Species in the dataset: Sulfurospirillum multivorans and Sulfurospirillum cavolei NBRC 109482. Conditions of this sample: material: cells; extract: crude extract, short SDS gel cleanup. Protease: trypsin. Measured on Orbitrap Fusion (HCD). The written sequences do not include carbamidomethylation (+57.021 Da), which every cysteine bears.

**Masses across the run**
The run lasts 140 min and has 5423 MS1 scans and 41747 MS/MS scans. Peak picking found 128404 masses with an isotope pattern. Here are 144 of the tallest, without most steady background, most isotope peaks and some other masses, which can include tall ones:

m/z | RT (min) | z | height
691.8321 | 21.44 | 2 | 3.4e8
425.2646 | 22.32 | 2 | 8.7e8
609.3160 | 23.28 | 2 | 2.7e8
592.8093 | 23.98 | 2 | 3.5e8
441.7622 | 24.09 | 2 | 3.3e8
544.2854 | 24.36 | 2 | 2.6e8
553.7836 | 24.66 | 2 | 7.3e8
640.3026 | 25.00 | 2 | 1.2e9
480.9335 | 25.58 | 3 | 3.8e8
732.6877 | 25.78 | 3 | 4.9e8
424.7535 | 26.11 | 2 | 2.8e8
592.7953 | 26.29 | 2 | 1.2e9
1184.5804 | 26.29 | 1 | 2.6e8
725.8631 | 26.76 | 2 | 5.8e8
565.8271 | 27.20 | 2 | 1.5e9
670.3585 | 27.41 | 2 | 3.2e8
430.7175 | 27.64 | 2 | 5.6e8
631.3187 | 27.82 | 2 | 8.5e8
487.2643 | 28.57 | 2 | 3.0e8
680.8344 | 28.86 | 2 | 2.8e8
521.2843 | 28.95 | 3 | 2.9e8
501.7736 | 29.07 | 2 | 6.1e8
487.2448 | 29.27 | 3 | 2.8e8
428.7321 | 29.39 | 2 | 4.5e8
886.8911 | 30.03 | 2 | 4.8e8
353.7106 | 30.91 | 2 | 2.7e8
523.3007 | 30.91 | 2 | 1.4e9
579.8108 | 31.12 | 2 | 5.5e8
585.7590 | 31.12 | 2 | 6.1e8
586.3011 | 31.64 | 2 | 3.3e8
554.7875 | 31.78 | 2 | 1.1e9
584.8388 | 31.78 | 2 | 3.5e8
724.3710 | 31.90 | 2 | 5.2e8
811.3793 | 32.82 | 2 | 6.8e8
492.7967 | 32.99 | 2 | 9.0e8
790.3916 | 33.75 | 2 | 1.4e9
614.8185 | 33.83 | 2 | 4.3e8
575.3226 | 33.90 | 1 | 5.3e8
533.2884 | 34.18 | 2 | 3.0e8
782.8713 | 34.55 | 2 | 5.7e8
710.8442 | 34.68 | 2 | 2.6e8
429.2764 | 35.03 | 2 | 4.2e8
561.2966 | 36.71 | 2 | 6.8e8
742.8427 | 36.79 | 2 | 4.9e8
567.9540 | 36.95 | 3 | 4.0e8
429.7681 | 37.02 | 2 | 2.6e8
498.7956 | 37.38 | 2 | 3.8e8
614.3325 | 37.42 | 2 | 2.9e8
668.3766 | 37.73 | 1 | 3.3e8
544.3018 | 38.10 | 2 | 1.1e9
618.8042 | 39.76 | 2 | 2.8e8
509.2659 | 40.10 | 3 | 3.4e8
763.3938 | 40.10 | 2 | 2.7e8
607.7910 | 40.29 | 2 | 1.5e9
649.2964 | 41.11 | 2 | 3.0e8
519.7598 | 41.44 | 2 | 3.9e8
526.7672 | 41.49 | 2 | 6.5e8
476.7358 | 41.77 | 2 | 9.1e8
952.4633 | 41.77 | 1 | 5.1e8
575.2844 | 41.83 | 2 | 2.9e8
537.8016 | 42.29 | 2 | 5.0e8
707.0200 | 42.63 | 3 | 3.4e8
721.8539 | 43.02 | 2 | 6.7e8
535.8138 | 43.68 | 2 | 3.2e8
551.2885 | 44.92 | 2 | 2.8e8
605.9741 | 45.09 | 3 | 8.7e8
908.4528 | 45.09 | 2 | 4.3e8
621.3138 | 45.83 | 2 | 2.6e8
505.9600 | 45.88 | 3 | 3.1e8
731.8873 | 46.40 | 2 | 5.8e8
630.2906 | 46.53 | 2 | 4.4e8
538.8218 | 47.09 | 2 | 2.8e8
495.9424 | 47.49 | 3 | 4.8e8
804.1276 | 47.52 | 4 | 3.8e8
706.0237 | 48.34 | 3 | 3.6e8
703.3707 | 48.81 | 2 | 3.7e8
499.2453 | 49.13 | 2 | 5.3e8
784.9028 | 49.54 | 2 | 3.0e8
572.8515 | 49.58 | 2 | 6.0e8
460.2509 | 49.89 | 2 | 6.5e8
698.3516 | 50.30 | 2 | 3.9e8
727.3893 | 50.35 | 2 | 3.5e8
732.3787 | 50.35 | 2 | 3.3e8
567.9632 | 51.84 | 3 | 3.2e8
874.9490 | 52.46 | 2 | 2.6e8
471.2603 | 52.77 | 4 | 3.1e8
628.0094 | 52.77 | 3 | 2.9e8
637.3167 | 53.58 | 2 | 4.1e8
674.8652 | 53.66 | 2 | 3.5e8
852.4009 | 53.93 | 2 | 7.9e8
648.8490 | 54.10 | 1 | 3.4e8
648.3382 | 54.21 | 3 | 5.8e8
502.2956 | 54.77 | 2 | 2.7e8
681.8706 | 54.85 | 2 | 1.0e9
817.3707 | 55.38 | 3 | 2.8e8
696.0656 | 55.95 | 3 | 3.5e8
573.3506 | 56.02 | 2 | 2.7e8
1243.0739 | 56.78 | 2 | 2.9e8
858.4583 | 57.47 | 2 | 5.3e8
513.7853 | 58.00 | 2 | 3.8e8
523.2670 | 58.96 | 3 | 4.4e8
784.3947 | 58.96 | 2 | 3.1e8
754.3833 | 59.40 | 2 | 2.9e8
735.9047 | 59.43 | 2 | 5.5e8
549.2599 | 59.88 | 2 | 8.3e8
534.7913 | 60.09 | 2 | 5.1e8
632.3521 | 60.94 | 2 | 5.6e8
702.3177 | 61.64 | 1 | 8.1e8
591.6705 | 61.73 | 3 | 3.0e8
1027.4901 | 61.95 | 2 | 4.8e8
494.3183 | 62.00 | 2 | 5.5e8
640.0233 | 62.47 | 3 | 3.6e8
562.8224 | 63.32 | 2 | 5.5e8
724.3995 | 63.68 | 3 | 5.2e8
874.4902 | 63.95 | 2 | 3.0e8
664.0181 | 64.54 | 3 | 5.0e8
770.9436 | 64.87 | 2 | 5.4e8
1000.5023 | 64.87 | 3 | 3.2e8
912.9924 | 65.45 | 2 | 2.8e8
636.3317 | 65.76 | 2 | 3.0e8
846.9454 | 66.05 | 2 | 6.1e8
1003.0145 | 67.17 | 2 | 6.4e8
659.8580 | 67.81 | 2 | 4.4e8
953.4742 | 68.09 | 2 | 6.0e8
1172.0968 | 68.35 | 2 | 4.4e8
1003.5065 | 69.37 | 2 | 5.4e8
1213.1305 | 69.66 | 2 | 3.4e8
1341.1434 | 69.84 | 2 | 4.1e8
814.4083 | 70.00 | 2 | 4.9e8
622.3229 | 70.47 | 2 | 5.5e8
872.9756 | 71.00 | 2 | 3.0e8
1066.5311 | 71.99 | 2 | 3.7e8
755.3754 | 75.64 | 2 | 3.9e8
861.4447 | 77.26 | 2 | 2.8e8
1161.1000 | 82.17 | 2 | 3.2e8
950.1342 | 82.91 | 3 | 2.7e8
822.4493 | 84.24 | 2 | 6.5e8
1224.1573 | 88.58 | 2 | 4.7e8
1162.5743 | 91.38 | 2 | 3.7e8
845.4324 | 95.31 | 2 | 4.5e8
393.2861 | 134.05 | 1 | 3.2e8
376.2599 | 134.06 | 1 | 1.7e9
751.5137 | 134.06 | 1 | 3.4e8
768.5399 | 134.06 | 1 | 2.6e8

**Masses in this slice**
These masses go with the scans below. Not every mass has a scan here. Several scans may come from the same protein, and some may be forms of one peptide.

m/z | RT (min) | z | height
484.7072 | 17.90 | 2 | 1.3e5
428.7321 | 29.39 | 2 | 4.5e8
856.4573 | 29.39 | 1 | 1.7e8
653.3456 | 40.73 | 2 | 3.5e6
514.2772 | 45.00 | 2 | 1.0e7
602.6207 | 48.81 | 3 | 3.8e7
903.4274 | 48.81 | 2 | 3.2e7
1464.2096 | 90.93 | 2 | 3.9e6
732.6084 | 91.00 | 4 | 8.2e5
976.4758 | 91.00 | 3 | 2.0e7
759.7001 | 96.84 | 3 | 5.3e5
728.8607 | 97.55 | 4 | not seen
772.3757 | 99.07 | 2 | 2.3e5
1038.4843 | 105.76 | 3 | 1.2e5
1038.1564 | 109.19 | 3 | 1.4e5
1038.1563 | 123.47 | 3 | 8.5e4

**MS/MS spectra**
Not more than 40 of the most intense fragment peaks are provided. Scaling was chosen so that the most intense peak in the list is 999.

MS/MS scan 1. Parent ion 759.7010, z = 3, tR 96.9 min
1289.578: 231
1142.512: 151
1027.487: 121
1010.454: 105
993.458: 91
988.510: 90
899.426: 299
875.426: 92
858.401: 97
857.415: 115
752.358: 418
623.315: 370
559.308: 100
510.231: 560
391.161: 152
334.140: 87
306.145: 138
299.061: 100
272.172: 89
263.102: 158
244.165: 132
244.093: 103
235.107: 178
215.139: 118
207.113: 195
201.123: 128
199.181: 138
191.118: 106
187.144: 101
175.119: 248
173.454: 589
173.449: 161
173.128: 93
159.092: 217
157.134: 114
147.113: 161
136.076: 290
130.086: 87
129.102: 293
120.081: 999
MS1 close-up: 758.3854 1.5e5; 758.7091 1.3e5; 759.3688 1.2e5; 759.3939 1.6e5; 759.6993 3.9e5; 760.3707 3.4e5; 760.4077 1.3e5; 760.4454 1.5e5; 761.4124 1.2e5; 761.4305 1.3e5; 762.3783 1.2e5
Explained peaks:
120.081 → imm F
136.076 → imm Y
175.119 → y1
187.144 → internal TI-CO
215.139 → internal TI
235.107 → internal FD-CO
244.093 → internal DQ
263.102 → internal FD
391.161 → internal FDQ
510.231 → y4
623.315 → y5
752.358 → y6
857.415 → b8-H2O
858.401 → b8-NH3
875.426 → b8
899.426 → y7
988.510 → b9
1010.454 → y8-NH3
1027.487 → y8
1142.512 → y9
1289.578 → y10
Peptide call: FGINLDNTIFDQFELGYDR, probability 0.99
Protein: Outer membrane peptidoglycan-binding protein (SMUL_2633, A0AA86ANZ5)

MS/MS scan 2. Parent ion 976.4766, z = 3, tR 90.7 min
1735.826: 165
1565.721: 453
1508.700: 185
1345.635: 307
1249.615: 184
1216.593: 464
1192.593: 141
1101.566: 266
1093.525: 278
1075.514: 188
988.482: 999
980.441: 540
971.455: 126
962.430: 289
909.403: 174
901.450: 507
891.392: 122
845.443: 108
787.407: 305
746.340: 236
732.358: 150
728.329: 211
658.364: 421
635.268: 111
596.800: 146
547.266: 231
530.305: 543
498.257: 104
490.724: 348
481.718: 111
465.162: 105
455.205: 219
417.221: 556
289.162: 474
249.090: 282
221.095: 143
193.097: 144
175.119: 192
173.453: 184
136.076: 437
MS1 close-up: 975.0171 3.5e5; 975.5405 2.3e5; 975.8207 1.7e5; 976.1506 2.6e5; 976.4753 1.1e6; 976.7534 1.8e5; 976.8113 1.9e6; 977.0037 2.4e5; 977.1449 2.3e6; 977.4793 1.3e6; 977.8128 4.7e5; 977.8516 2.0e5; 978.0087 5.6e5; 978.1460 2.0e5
Explained peaks:
136.076 → imm Y
175.119 → y1
221.095 → a2
249.090 → b2
289.162 → y2
417.221 → y3
465.162 → internal GYED
498.257 → internal PDTAL
530.305 → y4
658.364 → y5
728.329 → b7-H2O
746.340 → b7
787.407 → y6
891.392 → b8-H2O
901.450 → y7
909.403 → b8
962.430 → b9-H2O
971.455 → y8-NH3
980.441 → b9
988.482 → y8
1075.514 → b10-H2O
1093.525 → b10
1101.566 → y9
1192.593 → b11
1216.593 → y10
1249.615 → b12
1345.635 → y11
1508.700 → y12
1565.721 → y13
1735.826 → y15
Peptide call: M[+15.9949]TPDTALYALVGIGYEDLSNEQLQNR, probability 0.99
Protein: Outer membrane peptidoglycan-binding protein (SMUL_2633, A0AA86ANZ5)

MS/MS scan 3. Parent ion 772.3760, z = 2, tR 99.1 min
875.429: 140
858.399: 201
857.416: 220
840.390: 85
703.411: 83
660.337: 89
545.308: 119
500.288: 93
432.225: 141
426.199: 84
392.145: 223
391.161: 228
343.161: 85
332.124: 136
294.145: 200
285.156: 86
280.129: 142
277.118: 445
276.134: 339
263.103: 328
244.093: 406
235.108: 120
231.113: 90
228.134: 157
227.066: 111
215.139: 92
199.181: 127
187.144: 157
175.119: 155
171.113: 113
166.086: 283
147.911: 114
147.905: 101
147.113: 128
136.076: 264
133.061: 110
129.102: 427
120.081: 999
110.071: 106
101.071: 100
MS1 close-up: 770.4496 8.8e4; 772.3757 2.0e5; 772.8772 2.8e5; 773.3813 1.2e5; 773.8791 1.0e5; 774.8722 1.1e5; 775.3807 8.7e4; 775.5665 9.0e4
Relative to scan 1, this peptide measures about 733.34 Da lighter. The peaks in common include that scan's b8. Shifted by that mass: scan 1's y7 to 166.086 (y1 here), y8 to 294.145 (y2 here).
Explained peaks:
101.071 → imm Q
120.081 → imm F
166.086 → y1
171.113 → internal GI
187.144 → internal TI-CO
215.139 → internal TI
228.134 → internal IN
235.108 → internal FD-CO
244.093 → internal DQ
263.103 → internal FD
276.134 → y2-H2O
277.118 → y2-NH3
285.156 → internal GIN
294.145 → y2
343.161 → internal NLD
391.161 → y3-H2O
392.145 → y3-NH3
432.225 → b4
545.308 → b5
660.337 → b6
857.416 → b8-H2O
858.399 → b8-NH3
875.429 → b8
Peptide call: FGINLDNTIFDQF, probability 0.99
Protein: Outer membrane peptidoglycan-binding protein (SMUL_2633, A0AA86ANZ5)

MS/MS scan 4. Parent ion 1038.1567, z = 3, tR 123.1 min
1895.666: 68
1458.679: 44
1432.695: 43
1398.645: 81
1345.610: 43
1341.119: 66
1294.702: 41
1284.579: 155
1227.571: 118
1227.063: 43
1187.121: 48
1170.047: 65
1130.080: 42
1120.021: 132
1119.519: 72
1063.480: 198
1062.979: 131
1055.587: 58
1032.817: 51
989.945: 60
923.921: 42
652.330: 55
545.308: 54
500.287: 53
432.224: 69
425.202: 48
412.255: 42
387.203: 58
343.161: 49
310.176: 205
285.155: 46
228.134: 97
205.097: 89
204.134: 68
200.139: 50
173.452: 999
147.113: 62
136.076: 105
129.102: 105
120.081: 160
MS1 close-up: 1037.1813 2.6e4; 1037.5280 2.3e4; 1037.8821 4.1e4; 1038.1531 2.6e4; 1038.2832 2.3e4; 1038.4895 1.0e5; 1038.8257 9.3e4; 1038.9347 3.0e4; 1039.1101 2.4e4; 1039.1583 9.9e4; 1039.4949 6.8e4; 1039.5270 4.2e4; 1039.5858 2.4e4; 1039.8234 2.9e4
Explained peaks:
120.081 → imm F
129.102 → y1-H2O
136.076 → imm Y
147.113 → y1
205.097 → b2
285.155 → internal GIN
310.176 → y2
343.161 → internal NLD
425.202 → y3
432.224 → b4
545.308 → b5
652.330 → y5
1062.979 → y17^2
1063.480 → y17^2+i
1119.519 → y18^2
1120.021 → y18^2+i
1170.047 → y19^2
1227.063 → y20^2
1227.571 → y20^2+i
1284.579 → y21^2
1341.119 → y22^2
1345.610 → y11
1458.679 → y12
Peptide call: FGINLDNTIFDQFELGYDRSDNIDYK, probability 0.99
Protein: Outer membrane peptidoglycan-binding protein (SMUL_2633, A0AA86ANZ5)

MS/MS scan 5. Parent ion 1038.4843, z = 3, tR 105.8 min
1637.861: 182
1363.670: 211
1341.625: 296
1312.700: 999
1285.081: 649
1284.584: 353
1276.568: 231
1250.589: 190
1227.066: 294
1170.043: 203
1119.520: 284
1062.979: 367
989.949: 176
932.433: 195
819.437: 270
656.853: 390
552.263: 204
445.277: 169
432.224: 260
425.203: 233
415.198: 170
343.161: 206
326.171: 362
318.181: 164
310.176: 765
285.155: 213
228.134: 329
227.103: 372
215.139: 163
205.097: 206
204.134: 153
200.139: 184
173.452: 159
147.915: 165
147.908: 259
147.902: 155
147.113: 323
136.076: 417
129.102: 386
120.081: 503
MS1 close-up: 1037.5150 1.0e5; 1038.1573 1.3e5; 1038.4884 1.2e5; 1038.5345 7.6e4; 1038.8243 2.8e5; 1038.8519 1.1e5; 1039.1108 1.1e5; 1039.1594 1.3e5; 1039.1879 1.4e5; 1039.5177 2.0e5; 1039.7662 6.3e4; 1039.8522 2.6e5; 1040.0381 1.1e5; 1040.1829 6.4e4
Explained peaks:
120.081 → imm F
129.102 → y1-H2O
136.076 → imm Y
147.113 → y1
200.139 → internal IN-CO
205.097 → b2
215.139 → internal TI
228.134 → internal IN
285.155 → internal GIN
310.176 → y2
318.181 → b3
343.161 → internal NLD
415.198 → b4-NH3
425.203 → y3
432.224 → b4
1062.979 → y17^2
1119.520 → y18^2
1170.043 → y19^2
1276.568 → y21-NH3^2
1285.081 → y21^2
1341.625 → y22^2
Peptide call: FGINLDN[+0.9840]TIFDQFELGYDRSDNIDYK, probability 0.45; FGINLDNTIFDQFELGYDRSDNIDYK as its M+1 isotope, probability 0.10
The 1 Da shift has two readings: isotope or deamidation.
Protein: Outer membrane peptidoglycan-binding protein (SMUL_2633, A0AA86ANZ5), if the peptide is right

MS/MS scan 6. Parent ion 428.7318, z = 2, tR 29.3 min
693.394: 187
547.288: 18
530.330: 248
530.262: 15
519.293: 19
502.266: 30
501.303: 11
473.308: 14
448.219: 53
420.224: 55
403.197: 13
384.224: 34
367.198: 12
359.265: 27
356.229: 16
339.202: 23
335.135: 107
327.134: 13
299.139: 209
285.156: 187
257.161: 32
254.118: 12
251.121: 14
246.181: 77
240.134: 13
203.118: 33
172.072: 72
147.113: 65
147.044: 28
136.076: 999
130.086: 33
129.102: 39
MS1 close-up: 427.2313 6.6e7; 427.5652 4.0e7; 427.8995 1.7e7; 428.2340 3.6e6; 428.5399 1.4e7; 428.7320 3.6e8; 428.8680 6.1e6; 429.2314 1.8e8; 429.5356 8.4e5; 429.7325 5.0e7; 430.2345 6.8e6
Explained peaks:
129.102 → y1-H2O
130.086 → y1-NH3
136.076 → imm Y
147.113 → y1
172.072 → internal GN
246.181 → y2
285.156 → internal GNL
299.139 → a2
327.134 → b2
335.135 → internal YGN
359.265 → y3
384.224 → internal GNLV
448.219 → internal YGNL
473.308 → y4
530.330 → y5
693.394 → y6
Peptide call: YYGNLVK, probability 0.99
Protein: Outer membrane peptidoglycan-binding protein (SMUL_2633, A0AA86ANZ5)

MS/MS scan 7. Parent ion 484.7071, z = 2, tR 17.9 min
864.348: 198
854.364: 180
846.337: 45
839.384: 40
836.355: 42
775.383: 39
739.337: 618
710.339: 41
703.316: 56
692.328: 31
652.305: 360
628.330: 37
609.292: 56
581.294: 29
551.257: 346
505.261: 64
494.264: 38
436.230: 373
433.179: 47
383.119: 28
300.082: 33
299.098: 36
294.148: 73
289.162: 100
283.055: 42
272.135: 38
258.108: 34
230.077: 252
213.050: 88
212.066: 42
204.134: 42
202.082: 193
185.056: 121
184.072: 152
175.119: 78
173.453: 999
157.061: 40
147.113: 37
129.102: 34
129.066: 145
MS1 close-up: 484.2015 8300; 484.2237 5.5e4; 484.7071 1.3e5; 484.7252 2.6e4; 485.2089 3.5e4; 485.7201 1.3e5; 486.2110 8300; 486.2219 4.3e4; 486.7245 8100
Explained peaks:
175.119 → y1
202.082 → a2
212.066 → b2-H2O
213.050 → b2-NH3
230.077 → b2
272.135 → y2-NH3
289.162 → y2
299.098 → b3-H2O
300.082 → b3-NH3
436.230 → y3
551.257 → y4
652.305 → y5
739.337 → y6
836.355 → y7-H2O
854.364 → y7
Peptide call: NDSTDFNR, probability 0.99
Protein: Outer membrane peptidoglycan-binding protein (SMUL_2633, A0AA86ANZ5)

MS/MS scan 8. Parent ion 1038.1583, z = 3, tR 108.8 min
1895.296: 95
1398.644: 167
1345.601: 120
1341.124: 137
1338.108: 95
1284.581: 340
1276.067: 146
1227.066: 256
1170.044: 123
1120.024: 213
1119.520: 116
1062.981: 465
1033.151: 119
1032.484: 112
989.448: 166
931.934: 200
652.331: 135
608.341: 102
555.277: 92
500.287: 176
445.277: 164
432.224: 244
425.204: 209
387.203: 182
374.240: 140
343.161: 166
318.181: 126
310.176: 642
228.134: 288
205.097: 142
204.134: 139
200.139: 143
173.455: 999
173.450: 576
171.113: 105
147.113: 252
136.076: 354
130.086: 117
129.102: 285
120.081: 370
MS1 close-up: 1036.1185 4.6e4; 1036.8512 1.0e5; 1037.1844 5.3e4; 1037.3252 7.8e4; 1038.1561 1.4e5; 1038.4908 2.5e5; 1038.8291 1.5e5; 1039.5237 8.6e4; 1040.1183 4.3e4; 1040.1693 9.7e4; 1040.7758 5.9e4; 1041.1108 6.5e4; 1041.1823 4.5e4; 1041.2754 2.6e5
Same precursor as scan 4, but 14 min earlier. Recurring here: scan 4's y5, y11, y17^2, y18^2, y19^2, y20^2, y21^2 and y22^2.
Explained peaks:
120.081 → imm F
129.102 → y1-H2O
130.086 → y1-NH3
136.076 → imm Y
147.113 → y1
171.113 → internal GI
200.139 → internal IN-CO
205.097 → b2
228.134 → internal IN
310.176 → y2
318.181 → b3
343.161 → internal NLD
425.204 → y3
432.224 → b4
652.331 → y5
931.934 → y15^2
989.448 → y16^2
1032.484 → parent-NH3^3
1062.981 → y17^2
1119.520 → y18^2
1120.024 → y18^2+i
1170.044 → y19^2
1227.066 → y20^2
1276.067 → y21-NH3^2
1284.581 → y21^2
1341.124 → y22^2
1345.601 → y11
Peptide call: FGINLDNTIFDQFELGYDRSDNIDYK, probability 0.99
Protein: Outer membrane peptidoglycan-binding protein (SMUL_2633, A0AA86ANZ5)

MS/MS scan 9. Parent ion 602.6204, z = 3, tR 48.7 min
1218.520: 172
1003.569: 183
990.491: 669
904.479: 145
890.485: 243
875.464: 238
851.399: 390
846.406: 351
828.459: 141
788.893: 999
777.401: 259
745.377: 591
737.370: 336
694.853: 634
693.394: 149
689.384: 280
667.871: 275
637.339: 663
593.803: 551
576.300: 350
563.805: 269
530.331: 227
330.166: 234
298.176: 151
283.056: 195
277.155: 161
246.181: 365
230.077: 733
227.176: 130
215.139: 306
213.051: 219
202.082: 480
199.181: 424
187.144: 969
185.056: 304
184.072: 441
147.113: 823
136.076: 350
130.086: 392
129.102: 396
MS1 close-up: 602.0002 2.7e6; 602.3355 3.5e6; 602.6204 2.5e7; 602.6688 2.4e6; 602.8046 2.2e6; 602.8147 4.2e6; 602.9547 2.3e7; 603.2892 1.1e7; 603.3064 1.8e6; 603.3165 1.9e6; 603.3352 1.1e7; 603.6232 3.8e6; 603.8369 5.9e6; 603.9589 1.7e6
Relative to scan 6, the neutral mass is about 949.39 Da heavier. Shared peaks include that scan's y1, y2, y5 and y6.
Explained peaks:
129.102 → y1-H2O
130.086 → y1-NH3
136.076 → imm Y
147.113 → y1
202.082 → a2
213.051 → b2-NH3
230.077 → b2
246.181 → y2
530.331 → y5
563.805 → y9^2
637.339 → y10^2
693.394 → y6
694.853 → y11^2
745.377 → y12^2
788.893 → y13^2
846.406 → y14^2
Peptide call: NDSTDFNRYYGNLVK, probability 0.99
Protein: Outer membrane peptidoglycan-binding protein (SMUL_2633, A0AA86ANZ5)

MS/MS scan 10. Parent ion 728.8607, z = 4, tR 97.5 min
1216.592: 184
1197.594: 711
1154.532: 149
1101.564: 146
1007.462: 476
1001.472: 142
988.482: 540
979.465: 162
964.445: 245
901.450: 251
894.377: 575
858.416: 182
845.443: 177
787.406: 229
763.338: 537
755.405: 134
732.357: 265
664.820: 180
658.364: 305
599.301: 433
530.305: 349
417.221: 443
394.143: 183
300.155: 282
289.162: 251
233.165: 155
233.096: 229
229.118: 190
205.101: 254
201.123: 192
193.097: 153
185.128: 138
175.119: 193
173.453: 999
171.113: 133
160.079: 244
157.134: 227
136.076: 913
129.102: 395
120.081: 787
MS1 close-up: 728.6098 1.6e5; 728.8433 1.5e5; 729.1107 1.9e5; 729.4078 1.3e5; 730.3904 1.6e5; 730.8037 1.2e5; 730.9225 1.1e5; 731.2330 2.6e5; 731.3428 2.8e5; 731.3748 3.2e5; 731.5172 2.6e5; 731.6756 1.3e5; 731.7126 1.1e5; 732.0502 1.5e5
Explained peaks:
136.076 → imm Y
175.119 → y1
205.101 → a2
233.096 → b2
289.162 → y2
417.221 → y3
530.305 → y4
658.364 → y5
787.406 → y6
901.450 → y7
964.445 → b9
988.482 → y8
1101.564 → y9
1216.592 → y10
Peptide call: MTPDTALYALVGIGYEDLSNEQLQNR as its M+1 isotope, probability 0.90
Protein: Outer membrane peptidoglycan-binding protein (SMUL_2633, A0AA86ANZ5)

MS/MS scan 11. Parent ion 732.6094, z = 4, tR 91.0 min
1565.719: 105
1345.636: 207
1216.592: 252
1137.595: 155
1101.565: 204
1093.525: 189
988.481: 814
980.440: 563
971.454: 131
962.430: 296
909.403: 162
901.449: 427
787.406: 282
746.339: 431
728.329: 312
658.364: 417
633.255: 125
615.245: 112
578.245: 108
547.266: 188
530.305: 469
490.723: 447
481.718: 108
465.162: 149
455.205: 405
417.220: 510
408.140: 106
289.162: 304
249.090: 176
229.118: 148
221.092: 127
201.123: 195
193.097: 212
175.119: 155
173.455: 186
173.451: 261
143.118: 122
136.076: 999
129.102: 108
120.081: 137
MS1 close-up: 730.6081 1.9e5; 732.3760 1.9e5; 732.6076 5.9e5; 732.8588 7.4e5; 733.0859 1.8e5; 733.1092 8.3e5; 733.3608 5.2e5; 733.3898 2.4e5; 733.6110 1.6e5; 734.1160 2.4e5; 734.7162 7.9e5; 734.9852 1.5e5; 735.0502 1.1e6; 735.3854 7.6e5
The same neutral mass as scan 2, in a different charge state and at about the same time. The peaks in common include that scan's y5, y6, y7, y8, y9, y10, y11 and y13.
Explained peaks:
136.076 → imm Y
175.119 → y1
193.097 → internal GY-CO
201.123 → internal LS
221.092 → internal GY
229.118 → internal DL
249.090 → b2
289.162 → y2
408.140 → internal YED
417.220 → y3
465.162 → internal GYED
530.305 → y4
615.245 → b6-H2O
633.255 → b6
658.364 → y5
728.329 → b7-H2O
746.339 → b7
787.406 → y6
901.449 → y7
909.403 → b8
962.430 → b9-H2O
971.454 → y8-NH3
980.440 → b9
988.481 → y8
1093.525 → b10
1101.565 → y9
1216.592 → y10
1345.636 → y11
1565.719 → y13
Peptide call: M[+15.9949]TPDTALYALVGIGYEDLSNEQLQNR, probability 0.99
Protein: Outer membrane peptidoglycan-binding protein (SMUL_2633, A0AA86ANZ5)

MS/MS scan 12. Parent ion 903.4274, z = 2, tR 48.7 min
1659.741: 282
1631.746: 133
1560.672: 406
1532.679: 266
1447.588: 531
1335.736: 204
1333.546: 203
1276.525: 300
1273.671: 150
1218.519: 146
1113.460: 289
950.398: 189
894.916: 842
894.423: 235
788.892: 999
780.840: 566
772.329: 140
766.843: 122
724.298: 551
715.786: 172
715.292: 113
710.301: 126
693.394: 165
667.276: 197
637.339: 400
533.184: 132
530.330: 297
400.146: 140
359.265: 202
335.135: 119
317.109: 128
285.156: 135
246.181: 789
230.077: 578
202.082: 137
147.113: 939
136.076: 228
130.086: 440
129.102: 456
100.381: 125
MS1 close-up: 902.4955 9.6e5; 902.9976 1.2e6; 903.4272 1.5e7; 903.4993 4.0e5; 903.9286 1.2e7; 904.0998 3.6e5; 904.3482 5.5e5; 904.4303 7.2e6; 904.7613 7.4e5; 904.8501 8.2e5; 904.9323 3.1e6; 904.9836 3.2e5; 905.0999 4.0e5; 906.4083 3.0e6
The same neutral mass as scan 9, in a different charge state and at about the same time. The peaks in common include that scan's b2, y1, y2, y5, y6, y10^2 and y13^2.
Explained peaks:
129.102 → y1-H2O
130.086 → y1-NH3
136.076 → imm Y
147.113 → y1
202.082 → a2
230.077 → b2
246.181 → y2
285.156 → internal GNL
317.109 → b3
335.135 → internal YGN
359.265 → y3
400.146 → b4-H2O
530.330 → y5
533.184 → b5
637.339 → y10^2
667.276 → b11^2
693.394 → y6
715.292 → b12-H2O^2
715.786 → b12-NH3^2
724.298 → b12^2
772.329 → b13-NH3^2
780.840 → b13^2
788.892 → y13^2
894.423 → parent-H2O^2
894.916 → parent-NH3^2
950.398 → b8
1113.460 → b9
1273.671 → y10
1276.525 → b10
1333.546 → b11
1447.588 → b12
1532.679 → a13
1560.672 → b13
1631.746 → a14
1659.741 → b14
Peptide call: NDSTDFNRYYGNLVK, probability 0.99
Protein: Outer membrane peptidoglycan-binding protein (SMUL_2633, A0AA86ANZ5)

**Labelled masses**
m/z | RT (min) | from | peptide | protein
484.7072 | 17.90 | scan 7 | NDSTDFNR | Outer membrane peptidoglycan-binding protein (A0AA86ANZ5)
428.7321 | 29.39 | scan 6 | YYGNLVK | Outer membrane peptidoglycan-binding protein (A0AA86ANZ5)
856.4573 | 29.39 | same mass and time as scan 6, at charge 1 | YYGNLVK | Outer membrane peptidoglycan-binding protein (A0AA86ANZ5)
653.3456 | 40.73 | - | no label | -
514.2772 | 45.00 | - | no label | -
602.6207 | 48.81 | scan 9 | NDSTDFNRYYGNLVK | Outer membrane peptidoglycan-binding protein (A0AA86ANZ5)
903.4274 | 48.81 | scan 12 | NDSTDFNRYYGNLVK | Outer membrane peptidoglycan-binding protein (A0AA86ANZ5)
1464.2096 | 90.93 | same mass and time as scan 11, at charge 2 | M[+15.9949]TPDTALYALVGIGYEDLSNEQLQNR | Outer membrane peptidoglycan-binding protein (A0AA86ANZ5)
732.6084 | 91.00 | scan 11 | M[+15.9949]TPDTALYALVGIGYEDLSNEQLQNR | Outer membrane peptidoglycan-binding protein (A0AA86ANZ5)
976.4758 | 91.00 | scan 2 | M[+15.9949]TPDTALYALVGIGYEDLSNEQLQNR | Outer membrane peptidoglycan-binding protein (A0AA86ANZ5)
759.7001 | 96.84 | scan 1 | FGINLDNTIFDQFELGYDR | Outer membrane peptidoglycan-binding protein (A0AA86ANZ5)
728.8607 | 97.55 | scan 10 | MTPDTALYALVGIGYEDLSNEQLQNR as its M+1 isotope | Outer membrane peptidoglycan-binding protein (A0AA86ANZ5)
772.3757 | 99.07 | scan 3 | FGINLDNTIFDQF | Outer membrane peptidoglycan-binding protein (A0AA86ANZ5)
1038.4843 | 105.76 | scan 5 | FGINLDN[+0.9840]TIFDQFELGYDRSDNIDYK (only a guess) | Outer membrane peptidoglycan-binding protein (A0AA86ANZ5), if the peptide is right
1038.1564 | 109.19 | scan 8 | FGINLDNTIFDQFELGYDRSDNIDYK | Outer membrane peptidoglycan-binding protein (A0AA86ANZ5)
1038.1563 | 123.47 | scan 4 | FGINLDNTIFDQFELGYDRSDNIDYK | Outer membrane peptidoglycan-binding protein (A0AA86ANZ5)

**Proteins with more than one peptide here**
- Scans 1, 2, 3, 4, 6, 7, 8, 9, 10, 11 and 12: 7 peptides of Outer membrane peptidoglycan-binding protein (SMUL_2633, A0AA86ANZ5). These scans cover residues 51-76, 80-94 and 98-123 of its 336 residues. Scan 5 may belong here too.